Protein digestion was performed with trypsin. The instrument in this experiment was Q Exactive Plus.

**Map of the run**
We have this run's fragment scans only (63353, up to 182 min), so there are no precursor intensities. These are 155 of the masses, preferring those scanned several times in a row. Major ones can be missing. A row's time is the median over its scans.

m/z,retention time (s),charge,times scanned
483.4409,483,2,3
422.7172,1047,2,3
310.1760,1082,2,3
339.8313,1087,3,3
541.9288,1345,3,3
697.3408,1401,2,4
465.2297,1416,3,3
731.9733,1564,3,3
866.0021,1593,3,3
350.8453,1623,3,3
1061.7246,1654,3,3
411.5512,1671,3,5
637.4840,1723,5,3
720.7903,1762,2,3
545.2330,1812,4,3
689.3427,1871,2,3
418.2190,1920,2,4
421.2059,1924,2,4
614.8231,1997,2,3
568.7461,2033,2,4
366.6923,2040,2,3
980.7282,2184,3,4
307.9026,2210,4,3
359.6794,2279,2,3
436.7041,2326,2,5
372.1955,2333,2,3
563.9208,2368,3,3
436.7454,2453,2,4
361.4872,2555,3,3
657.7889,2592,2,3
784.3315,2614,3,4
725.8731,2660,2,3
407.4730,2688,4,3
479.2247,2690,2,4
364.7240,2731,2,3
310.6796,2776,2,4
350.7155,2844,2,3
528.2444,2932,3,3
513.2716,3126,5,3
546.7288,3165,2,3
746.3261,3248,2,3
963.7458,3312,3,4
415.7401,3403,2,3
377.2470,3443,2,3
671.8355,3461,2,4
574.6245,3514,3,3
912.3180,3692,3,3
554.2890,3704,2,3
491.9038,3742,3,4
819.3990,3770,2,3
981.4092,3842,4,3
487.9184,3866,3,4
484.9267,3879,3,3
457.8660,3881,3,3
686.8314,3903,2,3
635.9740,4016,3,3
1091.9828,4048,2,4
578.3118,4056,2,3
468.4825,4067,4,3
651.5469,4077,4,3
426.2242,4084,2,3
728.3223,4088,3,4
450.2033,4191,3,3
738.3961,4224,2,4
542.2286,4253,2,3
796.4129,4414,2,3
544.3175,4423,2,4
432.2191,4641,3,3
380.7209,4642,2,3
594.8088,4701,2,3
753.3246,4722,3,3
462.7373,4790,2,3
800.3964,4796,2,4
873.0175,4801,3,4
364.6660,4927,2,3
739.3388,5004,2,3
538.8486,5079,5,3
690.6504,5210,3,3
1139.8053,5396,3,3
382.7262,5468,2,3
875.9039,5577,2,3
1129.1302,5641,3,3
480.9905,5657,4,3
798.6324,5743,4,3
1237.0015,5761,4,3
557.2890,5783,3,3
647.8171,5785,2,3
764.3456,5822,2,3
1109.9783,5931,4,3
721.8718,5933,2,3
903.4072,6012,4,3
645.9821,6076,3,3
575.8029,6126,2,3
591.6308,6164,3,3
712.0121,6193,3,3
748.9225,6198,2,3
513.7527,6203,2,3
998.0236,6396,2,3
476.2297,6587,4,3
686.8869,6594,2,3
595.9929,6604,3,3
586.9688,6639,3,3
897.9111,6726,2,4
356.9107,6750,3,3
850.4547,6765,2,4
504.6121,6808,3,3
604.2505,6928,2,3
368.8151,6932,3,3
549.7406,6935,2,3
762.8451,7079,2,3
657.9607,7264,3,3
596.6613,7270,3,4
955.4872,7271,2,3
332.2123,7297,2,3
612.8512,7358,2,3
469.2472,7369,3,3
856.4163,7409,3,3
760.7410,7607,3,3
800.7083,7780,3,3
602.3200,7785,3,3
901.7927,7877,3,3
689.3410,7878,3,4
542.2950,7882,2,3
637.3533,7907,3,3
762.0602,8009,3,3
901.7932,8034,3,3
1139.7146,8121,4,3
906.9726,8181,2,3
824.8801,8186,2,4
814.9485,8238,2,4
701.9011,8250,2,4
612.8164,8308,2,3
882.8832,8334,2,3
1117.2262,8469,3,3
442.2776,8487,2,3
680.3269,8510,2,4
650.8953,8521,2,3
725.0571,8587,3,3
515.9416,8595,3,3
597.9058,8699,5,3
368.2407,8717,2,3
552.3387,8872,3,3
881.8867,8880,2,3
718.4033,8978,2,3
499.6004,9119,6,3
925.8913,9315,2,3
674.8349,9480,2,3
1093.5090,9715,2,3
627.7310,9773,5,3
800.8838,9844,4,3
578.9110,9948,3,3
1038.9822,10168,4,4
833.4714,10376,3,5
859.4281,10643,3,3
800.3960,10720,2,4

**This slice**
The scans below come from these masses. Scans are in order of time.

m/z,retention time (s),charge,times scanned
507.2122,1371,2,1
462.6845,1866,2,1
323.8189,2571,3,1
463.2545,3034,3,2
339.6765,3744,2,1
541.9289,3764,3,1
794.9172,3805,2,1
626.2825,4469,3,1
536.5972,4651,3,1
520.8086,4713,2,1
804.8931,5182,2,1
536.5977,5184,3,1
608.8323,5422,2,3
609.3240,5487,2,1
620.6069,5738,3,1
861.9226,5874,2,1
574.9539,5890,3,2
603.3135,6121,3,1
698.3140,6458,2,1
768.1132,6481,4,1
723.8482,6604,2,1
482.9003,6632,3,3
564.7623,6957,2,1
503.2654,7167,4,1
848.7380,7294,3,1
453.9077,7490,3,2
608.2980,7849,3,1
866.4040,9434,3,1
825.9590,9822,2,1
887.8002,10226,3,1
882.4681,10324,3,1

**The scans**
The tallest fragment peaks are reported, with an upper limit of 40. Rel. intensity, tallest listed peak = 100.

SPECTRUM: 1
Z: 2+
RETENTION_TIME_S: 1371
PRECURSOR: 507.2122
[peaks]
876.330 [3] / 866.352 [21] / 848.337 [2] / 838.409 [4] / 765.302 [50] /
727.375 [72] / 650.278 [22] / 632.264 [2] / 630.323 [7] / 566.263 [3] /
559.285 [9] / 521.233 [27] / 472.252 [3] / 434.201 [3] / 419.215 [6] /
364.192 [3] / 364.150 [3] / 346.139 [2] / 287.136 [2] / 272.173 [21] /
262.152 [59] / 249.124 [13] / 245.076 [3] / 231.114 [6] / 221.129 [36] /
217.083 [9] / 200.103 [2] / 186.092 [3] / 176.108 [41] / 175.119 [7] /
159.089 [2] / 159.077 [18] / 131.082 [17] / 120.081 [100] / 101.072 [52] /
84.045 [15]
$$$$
Identified fragments:
imm. E-H2O 84.045
imm. F 120.081
y1 175.119
int(TD) 217.083
a2 221.129
b2-H2O 231.114
int(DE) 245.076
b2 249.124
y2 262.152
b3-H2O 346.139
b3 364.150
y4 434.201
y5 521.233
y6-H2O 632.264
y6 650.278
y7 765.302
y8-H2O 848.337
y8 866.352
Best match: FTDESGDSR - almost certain

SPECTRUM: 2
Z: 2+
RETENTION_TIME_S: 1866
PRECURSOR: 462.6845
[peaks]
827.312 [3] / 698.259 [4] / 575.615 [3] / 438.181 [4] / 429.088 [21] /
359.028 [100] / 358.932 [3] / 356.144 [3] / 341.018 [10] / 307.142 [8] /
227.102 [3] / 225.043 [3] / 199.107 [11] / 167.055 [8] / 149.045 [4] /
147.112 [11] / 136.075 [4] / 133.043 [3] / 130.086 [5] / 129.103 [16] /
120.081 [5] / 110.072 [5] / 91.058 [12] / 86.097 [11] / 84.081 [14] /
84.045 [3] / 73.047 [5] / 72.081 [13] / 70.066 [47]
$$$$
Identified fragments:
imm. P 70.066
imm. E-H2O 84.045
imm. K-NH3 84.081
y1-H2O 129.103
y1-NH3 130.086
imm. C(cam) 133.043
y1 147.112
a2 199.107
b2 227.102
y2 307.142
b3 356.144
y3 438.181
y5 698.259
y6 827.312
Best match: PEEMMC(+57.02)K - almost certain

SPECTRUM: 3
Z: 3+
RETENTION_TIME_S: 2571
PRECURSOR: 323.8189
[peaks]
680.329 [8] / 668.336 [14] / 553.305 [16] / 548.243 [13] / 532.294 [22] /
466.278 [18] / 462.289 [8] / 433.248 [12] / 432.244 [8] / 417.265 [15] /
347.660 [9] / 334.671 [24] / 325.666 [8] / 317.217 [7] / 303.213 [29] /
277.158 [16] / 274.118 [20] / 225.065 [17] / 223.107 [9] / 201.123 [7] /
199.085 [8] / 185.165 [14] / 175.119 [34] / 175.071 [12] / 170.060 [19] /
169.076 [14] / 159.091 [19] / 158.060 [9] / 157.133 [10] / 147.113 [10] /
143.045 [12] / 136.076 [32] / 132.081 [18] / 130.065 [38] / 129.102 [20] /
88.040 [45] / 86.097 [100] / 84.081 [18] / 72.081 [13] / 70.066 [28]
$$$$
Identified fragments:
imm. K-NH3 84.081
a1 88.040
imm. Y 136.076
imm. W 159.091
y1 175.119
a2 274.118
y4^2 277.158
y2 303.213
y5-H2O^2 325.666
y5^2 334.671
y3 466.278
y4 553.305
y5 668.336
Best match: DWDSYKR - almost certain

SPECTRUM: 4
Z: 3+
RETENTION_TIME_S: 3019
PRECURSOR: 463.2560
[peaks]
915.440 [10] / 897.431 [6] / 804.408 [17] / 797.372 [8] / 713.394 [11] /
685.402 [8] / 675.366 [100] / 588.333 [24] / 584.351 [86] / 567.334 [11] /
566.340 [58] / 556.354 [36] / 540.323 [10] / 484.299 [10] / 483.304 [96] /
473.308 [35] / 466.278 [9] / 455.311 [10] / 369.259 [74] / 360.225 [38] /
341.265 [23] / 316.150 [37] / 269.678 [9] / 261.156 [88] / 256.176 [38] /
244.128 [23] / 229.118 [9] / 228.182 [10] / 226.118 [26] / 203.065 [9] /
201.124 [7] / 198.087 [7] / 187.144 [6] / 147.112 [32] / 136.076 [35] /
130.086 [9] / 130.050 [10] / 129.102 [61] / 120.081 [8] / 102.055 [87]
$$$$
Identified fragments:
imm. E 102.055
b2-NH3^2 120.081
y1-H2O 129.102
y1-NH3 130.086
y1 147.112
int(DL-CO) 201.124
int(SD) 203.065
a2 228.182
int(DL) 229.118
y2-NH3 244.128
b2 256.176
y2 261.156
int(SDL) 316.150
a3 341.265
y3 360.225
b3 369.259
a4 455.311
b4-NH3 466.278
y4 473.308
b4 483.304
a5 556.354
b5-H2O 566.340
b5 584.351
y5 588.333
y6 675.366
a6 685.402
b6 713.394
y7 804.408
b8-H2O 897.431
Best match: RVLNTESDLVNK - almost certain

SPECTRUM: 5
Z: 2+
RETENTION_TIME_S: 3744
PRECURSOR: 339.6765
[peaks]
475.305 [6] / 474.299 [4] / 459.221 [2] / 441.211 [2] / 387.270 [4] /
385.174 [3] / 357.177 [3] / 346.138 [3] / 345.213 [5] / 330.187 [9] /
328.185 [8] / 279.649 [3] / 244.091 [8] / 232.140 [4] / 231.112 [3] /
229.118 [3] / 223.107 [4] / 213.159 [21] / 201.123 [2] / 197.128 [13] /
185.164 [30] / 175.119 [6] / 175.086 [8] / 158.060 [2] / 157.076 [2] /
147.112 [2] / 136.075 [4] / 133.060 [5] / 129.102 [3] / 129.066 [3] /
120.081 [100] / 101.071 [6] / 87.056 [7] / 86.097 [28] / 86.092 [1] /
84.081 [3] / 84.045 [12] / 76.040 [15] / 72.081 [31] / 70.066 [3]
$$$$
Identified fragments: none made
Best match: unassigned

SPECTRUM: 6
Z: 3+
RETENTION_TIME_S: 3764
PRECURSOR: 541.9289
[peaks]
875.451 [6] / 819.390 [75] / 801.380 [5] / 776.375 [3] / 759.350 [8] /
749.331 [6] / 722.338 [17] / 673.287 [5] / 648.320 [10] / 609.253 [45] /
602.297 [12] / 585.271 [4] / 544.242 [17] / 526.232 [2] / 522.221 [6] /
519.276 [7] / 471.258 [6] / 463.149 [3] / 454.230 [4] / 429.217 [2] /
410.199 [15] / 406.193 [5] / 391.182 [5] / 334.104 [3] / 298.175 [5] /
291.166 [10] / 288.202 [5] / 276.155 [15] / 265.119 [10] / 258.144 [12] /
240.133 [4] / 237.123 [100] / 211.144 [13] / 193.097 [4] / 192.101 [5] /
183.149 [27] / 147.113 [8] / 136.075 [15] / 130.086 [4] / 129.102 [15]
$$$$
Identified fragments:
y1-H2O 129.102
y1-NH3 130.086
y1 147.113
y3 291.166
y4 406.193
y8-H2O^2 429.217
b4-NH3 454.230
b4 471.258
y5 519.276
b9-H2O^2 544.242
b5-NH3 585.271
b5 602.297
y6 648.320
b6 749.331
y7-NH3 759.350
y7 776.375
y8 875.451
Best match: KIDNMM(+15.99)VQELDGSK - almost certain

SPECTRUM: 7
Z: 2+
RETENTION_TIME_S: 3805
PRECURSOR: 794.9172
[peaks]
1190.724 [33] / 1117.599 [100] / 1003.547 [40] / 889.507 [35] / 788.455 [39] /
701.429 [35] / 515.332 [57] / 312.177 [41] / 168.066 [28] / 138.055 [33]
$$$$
Identified fragments:
y4 515.332
y6 701.429
y7 788.455
y8 889.507
y9 1003.547
y10 1117.599
Best match: LTEQNNTSSVILNR - highly likely

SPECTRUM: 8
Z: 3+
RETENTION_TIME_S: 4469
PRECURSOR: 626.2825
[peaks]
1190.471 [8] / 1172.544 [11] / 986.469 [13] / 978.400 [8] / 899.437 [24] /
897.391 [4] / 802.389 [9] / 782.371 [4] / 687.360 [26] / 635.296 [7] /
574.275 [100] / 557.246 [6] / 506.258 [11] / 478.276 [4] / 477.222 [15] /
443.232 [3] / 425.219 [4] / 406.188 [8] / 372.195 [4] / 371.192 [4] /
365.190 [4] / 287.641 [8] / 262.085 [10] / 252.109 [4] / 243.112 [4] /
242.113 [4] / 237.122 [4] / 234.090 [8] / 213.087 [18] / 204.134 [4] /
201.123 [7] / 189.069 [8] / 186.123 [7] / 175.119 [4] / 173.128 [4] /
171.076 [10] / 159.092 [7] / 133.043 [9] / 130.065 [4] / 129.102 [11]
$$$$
Identified fragments:
a1 133.043
imm. W 159.092
y1 175.119
int(GK) 186.123
int(PD) 213.087
a2 234.090
b2 262.085
y5^2 287.641
y3 406.188
y4 477.222
y5-NH3 557.246
y5 574.275
y6 687.360
y7 802.389
y8 899.437
b8 978.400
y9 986.469
y10 1172.544
b10 1190.471
Best match: C(+57.02)TEEGKWSPDIPAC(+57.02)AR - almost certain

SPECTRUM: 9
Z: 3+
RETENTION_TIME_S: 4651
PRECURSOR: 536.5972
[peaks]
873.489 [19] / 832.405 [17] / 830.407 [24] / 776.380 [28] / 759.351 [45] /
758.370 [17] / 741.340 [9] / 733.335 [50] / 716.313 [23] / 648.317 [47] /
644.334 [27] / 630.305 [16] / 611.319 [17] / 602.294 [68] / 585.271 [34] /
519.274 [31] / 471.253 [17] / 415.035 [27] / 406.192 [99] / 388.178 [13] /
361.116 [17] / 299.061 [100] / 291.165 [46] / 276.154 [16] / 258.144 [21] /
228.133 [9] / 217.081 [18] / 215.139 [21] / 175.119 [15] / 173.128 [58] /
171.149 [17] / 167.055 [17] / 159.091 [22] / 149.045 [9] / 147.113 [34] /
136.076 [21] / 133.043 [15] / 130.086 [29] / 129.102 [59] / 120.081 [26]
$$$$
Against scan 6, this peptide measures about 16.00 Da lighter. Shared peaks include that scan's b4, b5, y1, y3, y4, y5, y6 and y7. Moved by the same mass: scan 6's b6 to 733.335.
Identified fragments:
y1-H2O 129.102
y1-NH3 130.086
y1 147.113
int(VQ) 228.133
y3 291.165
int(DNM) 361.116
y4-H2O 388.178
y4 406.192
b4 471.253
y5 519.274
b5-NH3 585.271
b5 602.294
y6-H2O 630.305
y6 648.317
b6-NH3 716.313
b6 733.335
y7-H2O 758.370
y7-NH3 759.351
y7 776.380
b7 832.405
Best match: KIDNMMVQELDGSK - almost certain

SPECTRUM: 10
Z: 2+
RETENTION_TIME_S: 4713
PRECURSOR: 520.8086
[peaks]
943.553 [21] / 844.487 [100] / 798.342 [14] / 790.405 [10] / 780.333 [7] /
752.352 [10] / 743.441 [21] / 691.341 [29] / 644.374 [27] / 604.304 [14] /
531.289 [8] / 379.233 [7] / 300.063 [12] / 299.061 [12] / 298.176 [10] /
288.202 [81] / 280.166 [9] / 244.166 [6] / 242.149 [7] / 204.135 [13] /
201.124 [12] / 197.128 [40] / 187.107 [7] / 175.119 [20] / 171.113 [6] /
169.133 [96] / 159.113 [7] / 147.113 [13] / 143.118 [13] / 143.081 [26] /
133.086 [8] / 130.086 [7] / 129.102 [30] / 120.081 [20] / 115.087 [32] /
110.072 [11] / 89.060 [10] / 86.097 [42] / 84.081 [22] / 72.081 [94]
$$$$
Identified fragments:
imm. V 72.081
imm. L/I 86.097
a2 169.133
y1 175.119
b2 197.128
int(VT) 201.124
int(IQ) 242.149
b3-H2O 280.166
y2 288.202
b3 298.176
b4-H2O 379.233
y4 531.289
y5 644.374
y6 743.441
y7 844.487
y8 943.553
Best match: PVTVIQDIR - almost certain

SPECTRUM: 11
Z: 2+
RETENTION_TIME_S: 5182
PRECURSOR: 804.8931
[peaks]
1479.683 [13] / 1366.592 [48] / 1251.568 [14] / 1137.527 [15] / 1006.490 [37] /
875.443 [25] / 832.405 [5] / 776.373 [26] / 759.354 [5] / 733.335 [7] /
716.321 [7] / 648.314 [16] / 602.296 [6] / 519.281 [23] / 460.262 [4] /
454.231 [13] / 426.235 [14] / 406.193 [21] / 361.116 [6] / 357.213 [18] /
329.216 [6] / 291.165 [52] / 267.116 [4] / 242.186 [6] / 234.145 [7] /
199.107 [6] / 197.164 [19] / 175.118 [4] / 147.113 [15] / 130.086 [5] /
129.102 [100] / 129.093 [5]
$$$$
Identified fragments:
y1-H2O 129.102
y1-NH3 130.086
y1 147.113
y2 234.145
b2 242.186
y3 291.165
a3 329.216
b3 357.213
int(DNM) 361.116
y4 406.193
b4-NH3 454.231
y5 519.281
b5 602.296
y6 648.314
b6 733.335
y7-NH3 759.354
y7 776.373
b7 832.405
y8 875.443
y9 1006.490
y10 1137.527
y11 1251.568
y12 1366.592
y13 1479.683
Best match: KIDNMMVQELDGSK with an M+1 precursor - almost certain

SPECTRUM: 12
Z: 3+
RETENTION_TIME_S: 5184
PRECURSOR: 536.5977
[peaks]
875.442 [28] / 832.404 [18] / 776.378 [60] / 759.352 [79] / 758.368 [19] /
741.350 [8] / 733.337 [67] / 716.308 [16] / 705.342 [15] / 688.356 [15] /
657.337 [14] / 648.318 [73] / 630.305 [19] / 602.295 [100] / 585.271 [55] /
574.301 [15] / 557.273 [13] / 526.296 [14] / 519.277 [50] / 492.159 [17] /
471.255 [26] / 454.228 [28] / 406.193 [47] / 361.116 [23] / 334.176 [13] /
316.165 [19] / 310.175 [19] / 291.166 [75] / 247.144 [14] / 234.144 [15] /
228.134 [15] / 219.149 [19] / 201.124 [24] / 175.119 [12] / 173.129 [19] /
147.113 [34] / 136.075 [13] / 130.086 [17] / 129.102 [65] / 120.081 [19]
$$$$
Same precursor as scan 9, but 9 min later. Shared peaks include that scan's b6, b7, y1, y3, y4, y5, y6 and y7.
Identified fragments:
y1-H2O 129.102
y1-NH3 130.086
y1 147.113
int(VQ) 228.134
y2 234.144
y3 291.166
int(DNM) 361.116
y4 406.193
b4-NH3 454.228
b4 471.255
int(DNMM) 492.159
y5 519.277
a5 574.301
b5-NH3 585.271
b5 602.295
y6-H2O 630.305
y6 648.318
a6 705.342
b6-NH3 716.308
b6 733.337
y7-H2O 758.368
y7-NH3 759.352
y7 776.378
b7 832.404
y8 875.442
Best match: KIDNMMVQELDGSK - almost certain

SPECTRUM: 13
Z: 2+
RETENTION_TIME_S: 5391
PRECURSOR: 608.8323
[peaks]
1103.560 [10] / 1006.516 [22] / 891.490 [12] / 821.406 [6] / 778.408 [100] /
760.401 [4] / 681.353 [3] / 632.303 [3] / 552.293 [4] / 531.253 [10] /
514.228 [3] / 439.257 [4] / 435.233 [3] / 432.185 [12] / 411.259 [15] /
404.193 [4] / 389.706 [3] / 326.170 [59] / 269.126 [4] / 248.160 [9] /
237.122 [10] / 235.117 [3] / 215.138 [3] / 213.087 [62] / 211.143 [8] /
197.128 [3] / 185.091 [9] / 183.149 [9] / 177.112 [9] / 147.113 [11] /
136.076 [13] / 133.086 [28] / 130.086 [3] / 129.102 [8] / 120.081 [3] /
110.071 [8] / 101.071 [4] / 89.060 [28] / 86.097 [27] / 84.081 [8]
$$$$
Identified fragments:
imm. K-NH3 84.081
imm. L/I 86.097
y1-H2O 129.102
y1-NH3 130.086
imm. Y 136.076
y1 147.113
a2 183.149
int(PD-CO) 185.091
b2 211.143
int(PD) 213.087
y2 248.160
int(PGN) 269.126
b3 326.170
y7^2 389.706
a4 411.259
int(PGNY) 432.185
b4 439.257
int(PGNYV) 531.253
y10^2 552.293
int(PGNYVT) 632.303
y6 681.353
y7-H2O 760.401
y7 778.408
y8 891.490
y9 1006.516
y10 1103.560
Best match: LPDLPGNYVTK - almost certain

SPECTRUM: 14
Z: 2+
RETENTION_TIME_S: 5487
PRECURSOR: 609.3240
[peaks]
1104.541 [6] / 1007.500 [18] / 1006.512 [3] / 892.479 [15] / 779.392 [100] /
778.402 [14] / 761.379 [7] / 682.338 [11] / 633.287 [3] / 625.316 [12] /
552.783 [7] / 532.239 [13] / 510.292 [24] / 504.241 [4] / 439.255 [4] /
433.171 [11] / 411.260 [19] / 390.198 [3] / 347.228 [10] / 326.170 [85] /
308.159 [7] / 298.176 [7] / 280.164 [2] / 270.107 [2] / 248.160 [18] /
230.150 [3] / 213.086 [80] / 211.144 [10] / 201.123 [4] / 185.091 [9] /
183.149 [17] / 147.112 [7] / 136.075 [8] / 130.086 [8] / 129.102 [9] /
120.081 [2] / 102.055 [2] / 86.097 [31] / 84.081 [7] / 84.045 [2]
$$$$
Relative to scan 13, the neutral mass is about 0.98 Da heavier. Recurring here: scan 13's b2, b3, b4, y1 and y2. Moved by the same mass, divided by the ion's charge: scan 13's y6 to 682.338, y7 to 779.392, y7^2 to 390.198, y8 to 892.479, y9 to 1007.500.
Identified fragments:
imm. K-NH3 84.081
imm. L/I 86.097
y1-H2O 129.102
y1-NH3 130.086
imm. Y 136.075
y1 147.112
a2 183.149
int(PD-CO) 185.091
int(VT) 201.123
b2 211.144
int(PD) 213.086
y2-H2O 230.150
y2 248.160
int(PGN(+0.98)) 270.107
a3 298.176
b3-H2O 308.159
b3 326.170
y3 347.228
y7^2 390.198
a4 411.260
int(PGN(+0.98)Y) 433.171
b4 439.255
y4 510.292
int(PGN(+0.98)YV) 532.239
y10^2 552.783
y5 625.316
int(PGN(+0.98)YVT) 633.287
y6 682.338
y7-H2O 761.379
y7 779.392
y8 892.479
y9 1007.500
Best match: LPDLPGN(+0.98)YVTK - almost certain

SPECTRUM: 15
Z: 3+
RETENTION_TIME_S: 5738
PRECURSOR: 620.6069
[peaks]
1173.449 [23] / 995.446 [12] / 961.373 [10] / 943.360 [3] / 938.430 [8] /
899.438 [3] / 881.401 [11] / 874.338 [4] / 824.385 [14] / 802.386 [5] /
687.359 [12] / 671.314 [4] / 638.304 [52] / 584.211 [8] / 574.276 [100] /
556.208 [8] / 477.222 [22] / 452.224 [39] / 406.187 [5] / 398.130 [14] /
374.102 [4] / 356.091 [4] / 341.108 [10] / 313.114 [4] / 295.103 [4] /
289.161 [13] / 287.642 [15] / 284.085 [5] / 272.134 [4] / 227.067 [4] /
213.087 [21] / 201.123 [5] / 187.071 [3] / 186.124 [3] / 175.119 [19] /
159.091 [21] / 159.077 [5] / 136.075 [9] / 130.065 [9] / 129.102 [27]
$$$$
Relative to scan 8, this peptide measures about 17.03 Da lighter. Shared peaks include scan 8's y1, y3, y4, y5, y5^2, y6, y7 and y8. Moved by the same mass: that scan's b8 to 961.373, b10 to 1173.449.
Identified fragments:
int(EG-CO) 159.077
imm. W 159.091
y1 175.119
int(GK) 186.124
int(EG) 187.071
int(PD) 213.087
y5^2 287.642
b3-H2O 356.091
b3 374.102
y3 406.187
y4 477.222
y5 574.276
y6 687.359
y7 802.386
b7 874.338
y8 899.438
b8-H2O 943.360
b8 961.373
b10 1173.449
Best match: C(+39.99)TEEGKWSPDIPAC(+57.02)AR - more likely than not

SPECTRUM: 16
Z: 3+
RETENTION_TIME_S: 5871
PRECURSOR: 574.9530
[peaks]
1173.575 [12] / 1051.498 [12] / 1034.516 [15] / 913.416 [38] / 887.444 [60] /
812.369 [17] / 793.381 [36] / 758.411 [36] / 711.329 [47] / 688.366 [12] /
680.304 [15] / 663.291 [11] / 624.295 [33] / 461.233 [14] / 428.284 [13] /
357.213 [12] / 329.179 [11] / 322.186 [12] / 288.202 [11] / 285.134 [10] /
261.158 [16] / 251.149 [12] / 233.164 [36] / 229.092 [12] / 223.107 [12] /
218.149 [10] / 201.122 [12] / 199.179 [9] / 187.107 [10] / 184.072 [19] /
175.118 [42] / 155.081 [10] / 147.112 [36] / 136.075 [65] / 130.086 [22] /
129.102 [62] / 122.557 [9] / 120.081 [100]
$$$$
Identified fragments:
imm. F 120.081
y1-H2O 129.102
y1-NH3 130.086
imm. Y 136.075
y1 147.112
y2-NH3 201.122
y2 218.149
b2 229.092
int(FL-CO) 233.164
int(LH) 251.149
int(FL) 261.158
int(HF) 285.134
int(ALH) 322.186
y3-H2O 329.179
y4 461.233
y5 624.295
y6 711.329
y7 812.369
y8 913.416
y10 1173.575
Best match: NNALHFLTTSYNEAK - almost certain

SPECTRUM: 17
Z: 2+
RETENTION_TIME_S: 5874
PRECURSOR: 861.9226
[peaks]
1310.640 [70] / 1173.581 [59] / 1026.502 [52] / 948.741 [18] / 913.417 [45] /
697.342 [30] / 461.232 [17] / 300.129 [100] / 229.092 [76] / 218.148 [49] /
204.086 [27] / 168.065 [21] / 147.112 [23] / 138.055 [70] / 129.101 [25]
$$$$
The same neutral mass as scan 16, in a different charge state and at about the same time. Shared peaks include scan 16's b2, y1, y2, y4, y8 and y10.
Identified fragments:
y1-H2O 129.101
y1 147.112
y2 218.148
b2 229.092
b3 300.129
y4 461.232
b6 697.342
y8 913.417
y9 1026.502
y10 1173.581
y11 1310.640
Best match: NNALHFLTTSYNEAK - almost certain

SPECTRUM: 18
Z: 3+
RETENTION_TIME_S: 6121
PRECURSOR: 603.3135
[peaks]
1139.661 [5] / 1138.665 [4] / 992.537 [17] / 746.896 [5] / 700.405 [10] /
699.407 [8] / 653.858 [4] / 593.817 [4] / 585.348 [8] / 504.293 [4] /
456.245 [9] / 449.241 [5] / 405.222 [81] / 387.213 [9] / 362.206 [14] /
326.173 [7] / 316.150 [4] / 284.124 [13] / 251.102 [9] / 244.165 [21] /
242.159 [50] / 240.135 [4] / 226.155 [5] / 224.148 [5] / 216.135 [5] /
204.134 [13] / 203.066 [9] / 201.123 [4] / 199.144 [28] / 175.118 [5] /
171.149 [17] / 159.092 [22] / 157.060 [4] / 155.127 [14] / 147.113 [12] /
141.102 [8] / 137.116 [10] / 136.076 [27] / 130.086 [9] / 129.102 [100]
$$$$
Identified fragments:
y1-H2O 129.102
y1-NH3 130.086
imm. Y 136.076
y1 147.113
imm. W 159.092
b2 203.066
y2 204.134
b3 316.150
y12^2 653.858
y13^2 746.896
y9 992.537
Best match: SDLWGEKPNTSYIIGK - highly likely

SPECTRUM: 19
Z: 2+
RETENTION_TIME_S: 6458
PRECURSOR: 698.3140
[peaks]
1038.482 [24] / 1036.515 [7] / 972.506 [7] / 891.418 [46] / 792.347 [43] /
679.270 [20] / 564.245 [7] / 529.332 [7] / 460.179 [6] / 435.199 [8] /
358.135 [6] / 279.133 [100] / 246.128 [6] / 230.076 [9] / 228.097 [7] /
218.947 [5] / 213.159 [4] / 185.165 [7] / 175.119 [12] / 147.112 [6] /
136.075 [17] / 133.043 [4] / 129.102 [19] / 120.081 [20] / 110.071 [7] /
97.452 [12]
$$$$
Identified fragments:
imm. F 120.081
y1 175.119
int(VL-CO) 185.165
int(VL) 213.159
int(ND) 230.076
b4 358.135
y3 435.199
y4 564.245
y5 679.270
y6 792.347
y7 891.418
y8 1038.482
Best match: GANDFVLDEMER - almost certain

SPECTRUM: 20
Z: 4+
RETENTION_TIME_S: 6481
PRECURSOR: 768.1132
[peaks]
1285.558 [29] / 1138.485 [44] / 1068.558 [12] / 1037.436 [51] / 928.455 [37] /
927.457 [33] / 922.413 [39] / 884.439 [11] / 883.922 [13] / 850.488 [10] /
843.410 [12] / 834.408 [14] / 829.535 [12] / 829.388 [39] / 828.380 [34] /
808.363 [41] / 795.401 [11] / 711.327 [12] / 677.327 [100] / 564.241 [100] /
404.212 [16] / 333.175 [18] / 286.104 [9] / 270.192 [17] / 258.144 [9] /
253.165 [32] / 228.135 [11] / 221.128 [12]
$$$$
Identified fragments:
b2 228.135
y2-H2O 258.144
y3 333.175
y4 404.212
y5 564.241
y6 677.327
b6-NH3 711.327
y7 808.363
b14-H2O^2 834.408
b14^2 843.410
b15-H2O^2 883.922
b15-NH3^2 884.439
y8 922.413
y9 1037.436
y10 1138.485
y11 1285.558
Best match: QVKEENPTVRPEDYVFTDNMIC(+57.02)AGEK - highly likely

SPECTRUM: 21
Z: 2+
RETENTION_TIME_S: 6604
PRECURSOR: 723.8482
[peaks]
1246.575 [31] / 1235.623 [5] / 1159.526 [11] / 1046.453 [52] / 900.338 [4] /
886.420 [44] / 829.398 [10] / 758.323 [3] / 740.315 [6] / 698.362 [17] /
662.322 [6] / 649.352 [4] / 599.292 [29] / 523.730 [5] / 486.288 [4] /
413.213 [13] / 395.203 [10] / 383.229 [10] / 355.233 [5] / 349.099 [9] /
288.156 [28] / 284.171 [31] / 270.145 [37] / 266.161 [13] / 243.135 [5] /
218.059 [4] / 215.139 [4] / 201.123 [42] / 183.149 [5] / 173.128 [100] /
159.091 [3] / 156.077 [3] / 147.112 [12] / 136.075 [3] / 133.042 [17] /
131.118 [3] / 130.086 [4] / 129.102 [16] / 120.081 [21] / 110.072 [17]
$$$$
Identified fragments:
imm. H 110.072
y1-H2O 129.102
y1-NH3 130.086
imm. C(cam) 133.042
y1 147.112
imm. W 159.091
a2 173.128
b2 201.123
int(C(+57.02)G) 218.059
y2-H2O 266.161
b3-H2O 270.145
y2 284.171
b3 288.156
int(C(+57.02)GM) 349.099
b4-H2O 383.229
y3-H2O 395.203
y3 413.213
y8^2 523.730
y4 599.292
y5 698.362
y6 829.398
y7 886.420
y8 1046.453
y9 1159.526
y10 1246.575
Best match: SLSLC(+57.02)GMVWEHK - almost certain

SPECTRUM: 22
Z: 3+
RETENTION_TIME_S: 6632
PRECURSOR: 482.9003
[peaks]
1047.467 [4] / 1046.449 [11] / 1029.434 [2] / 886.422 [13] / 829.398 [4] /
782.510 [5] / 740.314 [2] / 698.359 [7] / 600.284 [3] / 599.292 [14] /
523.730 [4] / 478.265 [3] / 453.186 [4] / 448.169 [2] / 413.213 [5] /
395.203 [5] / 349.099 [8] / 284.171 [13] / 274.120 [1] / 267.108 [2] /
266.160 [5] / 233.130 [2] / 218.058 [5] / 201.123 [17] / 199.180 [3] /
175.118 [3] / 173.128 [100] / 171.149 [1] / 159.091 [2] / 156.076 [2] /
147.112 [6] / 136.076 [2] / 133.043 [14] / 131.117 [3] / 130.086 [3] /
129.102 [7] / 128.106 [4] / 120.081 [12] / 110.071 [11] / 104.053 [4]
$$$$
The same neutral mass as scan 21, in a different charge state and at about the same time. Shared peaks include that scan's y2, y3, y4, y5, y6, y7, y8 and y8^2.
Identified fragments:
imm. M 104.053
imm. H 110.071
y1-H2O 129.102
y1-NH3 130.086
imm. C(cam) 133.043
y1 147.112
imm. W 159.091
a2 173.128
b2 201.123
int(C(+57.02)G) 218.058
y2-H2O 266.160
int(EH) 267.108
int(LC(+57.02)) 274.120
y2 284.171
int(C(+57.02)GM) 349.099
y3-H2O 395.203
y3 413.213
int(C(+57.02)GMV) 448.169
int(WEH) 453.186
y8^2 523.730
y4 599.292
b6-H2O 600.284
y5 698.359
y6 829.398
y7 886.422
y8-NH3 1029.434
y8 1046.449
Best match: SLSLC(+57.02)GMVWEHK - almost certain

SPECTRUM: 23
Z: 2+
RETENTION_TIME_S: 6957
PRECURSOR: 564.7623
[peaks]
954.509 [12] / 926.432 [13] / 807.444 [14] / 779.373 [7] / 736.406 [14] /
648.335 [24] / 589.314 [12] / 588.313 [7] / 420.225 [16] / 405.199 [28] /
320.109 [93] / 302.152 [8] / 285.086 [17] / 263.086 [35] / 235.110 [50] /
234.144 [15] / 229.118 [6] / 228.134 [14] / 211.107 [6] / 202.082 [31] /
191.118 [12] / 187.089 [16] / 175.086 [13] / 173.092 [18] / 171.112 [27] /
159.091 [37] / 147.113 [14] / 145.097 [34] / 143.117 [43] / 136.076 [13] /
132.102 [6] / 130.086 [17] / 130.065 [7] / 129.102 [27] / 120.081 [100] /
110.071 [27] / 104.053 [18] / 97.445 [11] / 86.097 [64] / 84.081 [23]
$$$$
Identified fragments:
imm. K-NH3 84.081
imm. L/I 86.097
imm. M 104.053
imm. F 120.081
y1-H2O 129.102
y1-NH3 130.086
y1 147.113
imm. W 159.091
b2 202.082
y2 234.144
y3 420.225
y5 648.335
y6 779.373
Best match: SNFMLDWSK with an M+1 precursor - almost certain

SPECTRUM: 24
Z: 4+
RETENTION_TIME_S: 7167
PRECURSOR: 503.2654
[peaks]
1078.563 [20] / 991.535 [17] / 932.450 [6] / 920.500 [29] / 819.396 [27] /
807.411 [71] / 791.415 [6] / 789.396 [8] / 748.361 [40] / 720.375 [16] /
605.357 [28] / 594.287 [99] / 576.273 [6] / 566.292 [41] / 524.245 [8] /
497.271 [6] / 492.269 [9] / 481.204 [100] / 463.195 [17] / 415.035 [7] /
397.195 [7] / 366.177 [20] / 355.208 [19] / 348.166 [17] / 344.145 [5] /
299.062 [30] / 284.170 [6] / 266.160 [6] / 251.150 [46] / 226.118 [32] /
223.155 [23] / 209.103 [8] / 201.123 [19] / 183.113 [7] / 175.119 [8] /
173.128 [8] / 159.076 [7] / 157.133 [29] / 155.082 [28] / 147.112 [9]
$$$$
Identified fragments:
y1 147.112
int(PG) 155.082
int(SA) 159.076
int(LS-CO) 173.128
int(LS-H2O) 183.113
int(LS) 201.123
int(HA) 209.103
a2 223.155
int(PGA) 226.118
b2 251.150
y2-H2O 266.160
y2 284.170
int(LDD) 344.145
b3-H2O 348.166
y3 355.208
b3 366.177
b4-H2O 463.195
b4 481.204
y4 492.269
int(PGALSA) 497.271
a5 566.292
b5-H2O 576.273
b5 594.287
y5 605.357
y6 720.375
b7 748.361
y7-H2O 789.396
y7 807.411
b8 819.396
y8 920.500
y9 991.535
y10 1078.563
Best match: HLDDLPGALSALSDLHAHK - almost certain

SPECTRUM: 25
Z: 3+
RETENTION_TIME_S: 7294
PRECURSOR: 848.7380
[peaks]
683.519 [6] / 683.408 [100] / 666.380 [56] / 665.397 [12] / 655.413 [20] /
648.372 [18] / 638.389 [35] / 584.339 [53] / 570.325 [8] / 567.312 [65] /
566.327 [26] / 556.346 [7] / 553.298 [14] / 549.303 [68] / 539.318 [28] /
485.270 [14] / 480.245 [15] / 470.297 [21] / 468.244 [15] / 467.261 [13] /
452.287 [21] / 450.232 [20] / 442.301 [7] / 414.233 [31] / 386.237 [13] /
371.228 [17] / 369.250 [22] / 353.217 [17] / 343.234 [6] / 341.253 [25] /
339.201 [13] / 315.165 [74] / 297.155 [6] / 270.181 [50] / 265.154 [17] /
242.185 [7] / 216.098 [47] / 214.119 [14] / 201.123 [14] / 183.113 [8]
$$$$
Identified fragments: none made
Best match: no peptide assigned

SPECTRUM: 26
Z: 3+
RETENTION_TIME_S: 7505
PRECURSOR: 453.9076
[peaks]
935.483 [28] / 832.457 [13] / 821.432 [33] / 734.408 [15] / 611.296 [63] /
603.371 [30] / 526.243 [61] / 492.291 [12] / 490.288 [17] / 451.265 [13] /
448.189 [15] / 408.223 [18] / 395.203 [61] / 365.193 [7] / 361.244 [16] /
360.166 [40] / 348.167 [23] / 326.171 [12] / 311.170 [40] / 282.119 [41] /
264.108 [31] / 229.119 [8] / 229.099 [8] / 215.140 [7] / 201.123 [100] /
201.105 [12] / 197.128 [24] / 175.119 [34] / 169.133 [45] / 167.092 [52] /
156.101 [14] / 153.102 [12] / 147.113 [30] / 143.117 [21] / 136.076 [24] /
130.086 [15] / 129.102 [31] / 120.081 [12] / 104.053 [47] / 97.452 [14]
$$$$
Identified fragments:
imm. Y 136.076
y1 175.119
a2 201.123
b2 229.119
int(PVN) 311.170
b3 326.171
int(PVNP) 408.223
y3 451.265
y4 611.296
y6 821.432
y7 935.483
Best match: DIPVNPLC(+57.02)IYR - almost certain

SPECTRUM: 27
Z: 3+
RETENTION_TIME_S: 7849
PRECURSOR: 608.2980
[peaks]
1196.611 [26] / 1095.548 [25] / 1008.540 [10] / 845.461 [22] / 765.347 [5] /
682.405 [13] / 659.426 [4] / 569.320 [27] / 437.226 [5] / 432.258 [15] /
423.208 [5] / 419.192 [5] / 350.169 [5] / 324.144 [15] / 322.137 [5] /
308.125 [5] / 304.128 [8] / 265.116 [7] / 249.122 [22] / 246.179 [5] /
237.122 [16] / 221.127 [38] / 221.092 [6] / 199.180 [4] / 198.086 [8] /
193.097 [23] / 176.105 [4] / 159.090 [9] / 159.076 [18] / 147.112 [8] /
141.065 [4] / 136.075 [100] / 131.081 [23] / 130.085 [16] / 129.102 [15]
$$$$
Identified fragments:
y1-H2O 129.102
y1-NH3 130.085
a2 131.081
imm. Y 136.075
b2-H2O 141.065
y1 147.112
b2 159.076
imm. W 159.090
int(GY-CO) 193.097
b3-H2O 198.086
int(GY) 221.092
int(TF-CO) 221.127
int(YT-CO) 237.122
y2 246.179
int(TF) 249.122
int(YT) 265.116
int(GYT-H2O) 304.128
int(SGY) 308.125
int(GYT) 322.137
int(HW) 324.144
int(TFT) 350.169
y3 432.258
int(IHW) 437.226
y4 569.320
y5 682.405
y6 845.461
y7 1008.540
y8 1095.548
y9 1196.611
Best match: ASGYTFTSYYIHWVK - almost certain

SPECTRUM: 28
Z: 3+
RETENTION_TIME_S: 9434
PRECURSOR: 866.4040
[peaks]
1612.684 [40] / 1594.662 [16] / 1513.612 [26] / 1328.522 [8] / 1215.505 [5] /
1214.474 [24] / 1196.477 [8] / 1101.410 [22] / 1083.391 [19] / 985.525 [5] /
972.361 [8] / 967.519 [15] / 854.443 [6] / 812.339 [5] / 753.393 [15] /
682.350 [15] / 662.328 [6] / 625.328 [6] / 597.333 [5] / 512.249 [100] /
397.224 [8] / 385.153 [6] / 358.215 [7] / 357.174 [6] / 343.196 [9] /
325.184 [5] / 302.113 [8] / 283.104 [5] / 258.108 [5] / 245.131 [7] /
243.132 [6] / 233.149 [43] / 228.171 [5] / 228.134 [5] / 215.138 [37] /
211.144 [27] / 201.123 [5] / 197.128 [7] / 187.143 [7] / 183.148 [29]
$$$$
Identified fragments:
int(PL-CO) 183.148
int(VP) 197.128
int(PL) 211.144
a2 215.138
int(LN) 228.134
y2 233.149
b2 243.132
int(WD) 302.113
int(QVP) 325.184
y4-H2O 343.196
int(NEL) 357.174
b3-H2O 385.153
int(PLW) 397.224
int(PLWD) 512.249
int(PLWDL) 625.328
int(PLWDLG) 682.350
y9-H2O 967.519
b8 972.361
y9 985.525
b9-H2O 1083.391
b9 1101.410
b10-H2O 1196.477
b10 1214.474
b11 1328.522
b13 1513.612
b14-H2O 1594.662
b14 1612.684
Best match: ELC(+57.02)SAC(+57.02)HNELNGQVPLWDLGATL - highly likely

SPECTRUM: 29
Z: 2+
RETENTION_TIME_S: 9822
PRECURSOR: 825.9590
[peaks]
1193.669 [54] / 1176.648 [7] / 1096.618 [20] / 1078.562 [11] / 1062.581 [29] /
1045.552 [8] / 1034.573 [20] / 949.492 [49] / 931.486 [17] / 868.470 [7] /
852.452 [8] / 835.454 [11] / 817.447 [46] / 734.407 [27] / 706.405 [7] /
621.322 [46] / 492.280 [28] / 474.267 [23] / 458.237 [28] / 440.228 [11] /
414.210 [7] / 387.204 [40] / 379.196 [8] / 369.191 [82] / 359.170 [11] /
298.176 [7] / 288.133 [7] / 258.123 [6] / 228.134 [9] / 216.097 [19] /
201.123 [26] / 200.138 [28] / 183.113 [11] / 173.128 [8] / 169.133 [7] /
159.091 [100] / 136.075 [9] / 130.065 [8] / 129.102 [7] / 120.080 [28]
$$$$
Identified fragments:
imm. W 159.091
a2 173.128
b2-H2O 183.113
int(NL-CO) 200.138
b2 201.123
int(TN) 216.097
int(NL) 228.134
int(WA) 258.123
int(TW) 288.133
int(PSI) 298.176
int(TWA) 359.170
b3-H2O 369.191
int(PPPS) 379.196
b3 387.204
b4-H2O 440.228
b4 458.237
int(PPPSI) 492.280
int(PPPSIE) 621.322
p-NH3^2 817.447
b9-H2O 931.486
b10 1078.562
y10 1096.618
y11-NH3 1176.648
y11 1193.669
Best match: VTWAPPPSIELTNLL - highly likely

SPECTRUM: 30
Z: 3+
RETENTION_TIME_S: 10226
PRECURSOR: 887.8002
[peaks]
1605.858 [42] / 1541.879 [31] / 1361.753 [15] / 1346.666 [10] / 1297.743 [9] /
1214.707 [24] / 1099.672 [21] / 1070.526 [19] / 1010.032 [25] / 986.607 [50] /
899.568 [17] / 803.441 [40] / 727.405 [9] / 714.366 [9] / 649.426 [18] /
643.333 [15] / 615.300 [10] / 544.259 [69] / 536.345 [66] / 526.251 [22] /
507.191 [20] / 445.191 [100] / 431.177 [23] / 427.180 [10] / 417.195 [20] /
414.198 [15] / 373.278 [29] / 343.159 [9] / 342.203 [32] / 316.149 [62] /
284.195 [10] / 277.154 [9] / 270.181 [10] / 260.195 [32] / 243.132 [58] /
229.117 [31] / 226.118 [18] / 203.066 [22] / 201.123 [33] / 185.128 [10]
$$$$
Identified fragments:
int(AI) 185.128
int(IS) 201.123
b2 203.066
int(DI) 229.117
int(IE) 243.132
y2 260.195
int(VVA) 270.181
int(IY) 277.154
int(VAI) 284.195
b3 316.149
int(IEV) 342.203
int(IND) 343.159
y3 373.278
int(AIND) 414.198
a4 417.195
b4-H2O 427.180
b4 445.191
int(DPFM(+15.99)) 507.191
b5-H2O 526.251
y4 536.345
b5 544.259
b6 643.333
y5 649.426
b7 714.366
y13^2 803.441
y7 899.568
y8 986.607
y17^2 1010.032
y9 1099.672
y10 1214.707
y11-CH4SO 1297.743
y11 1361.753
y13 1605.858
Best match: SDIEVVAINDPFM(+15.99)DISHLIYLLK - almost certain

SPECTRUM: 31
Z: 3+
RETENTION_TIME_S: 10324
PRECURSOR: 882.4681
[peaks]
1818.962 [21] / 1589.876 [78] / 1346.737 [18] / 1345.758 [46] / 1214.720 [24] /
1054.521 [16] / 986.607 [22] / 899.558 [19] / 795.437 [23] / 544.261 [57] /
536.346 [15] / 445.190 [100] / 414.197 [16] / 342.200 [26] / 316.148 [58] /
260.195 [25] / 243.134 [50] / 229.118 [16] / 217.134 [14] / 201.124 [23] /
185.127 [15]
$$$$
Relative to scan 30, this peptide measures about 16.00 Da lighter. Recurring here: scan 30's b3, b4, b5, y2, y4, y7, y8 and y10. Moved by the same mass, divided by the ion's charge: that scan's y11 to 1345.758, y13 to 1589.876, y13^2 to 795.437.
Identified fragments:
int(AI) 185.127
int(IS) 201.124
int(DI) 229.118
int(IE) 243.134
y2 260.195
b3 316.148
int(IEV) 342.200
int(AIND) 414.197
b4 445.190
y4 536.346
b5 544.261
y13^2 795.437
y7 899.558
y8 986.607
y10 1214.720
y11 1345.758
y13 1589.876
y15 1818.962
Best match: SDIEVVAINDPFMDISHLIYLLK - almost certain

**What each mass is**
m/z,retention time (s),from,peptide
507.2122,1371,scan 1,FTDESGDSR
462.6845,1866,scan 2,PEEMMC(+57.02)K
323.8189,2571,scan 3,DWDSYKR
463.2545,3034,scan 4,RVLNTESDLVNK
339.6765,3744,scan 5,unassigned
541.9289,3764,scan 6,KIDNMM(+15.99)VQELDGSK
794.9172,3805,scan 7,LTEQNNTSSVILNR
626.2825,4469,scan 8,C(+57.02)TEEGKWSPDIPAC(+57.02)AR
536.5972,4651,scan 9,KIDNMMVQELDGSK
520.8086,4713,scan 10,PVTVIQDIR
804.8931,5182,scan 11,KIDNMMVQELDGSK with an M+1 precursor
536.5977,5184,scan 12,KIDNMMVQELDGSK
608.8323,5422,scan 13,LPDLPGNYVTK
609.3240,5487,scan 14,LPDLPGN(+0.98)YVTK
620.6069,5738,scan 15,C(+39.99)TEEGKWSPDIPAC(+57.02)AR (uncertain)
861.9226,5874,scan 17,NNALHFLTTSYNEAK
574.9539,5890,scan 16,NNALHFLTTSYNEAK
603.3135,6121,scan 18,SDLWGEKPNTSYIIGK
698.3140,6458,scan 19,GANDFVLDEMER
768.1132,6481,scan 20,QVKEENPTVRPEDYVFTDNMIC(+57.02)AGEK
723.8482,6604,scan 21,SLSLC(+57.02)GMVWEHK
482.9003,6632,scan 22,SLSLC(+57.02)GMVWEHK
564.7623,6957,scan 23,SNFMLDWSK with an M+1 precursor
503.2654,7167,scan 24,HLDDLPGALSALSDLHAHK
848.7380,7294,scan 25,unassigned
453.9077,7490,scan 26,DIPVNPLC(+57.02)IYR
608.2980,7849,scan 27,ASGYTFTSYYIHWVK
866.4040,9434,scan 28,ELC(+57.02)SAC(+57.02)HNELNGQVPLWDLGATL
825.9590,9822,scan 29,VTWAPPPSIELTNLL
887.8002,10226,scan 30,SDIEVVAINDPFM(+15.99)DISHLIYLLK
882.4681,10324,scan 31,SDIEVVAINDPFMDISHLIYLLK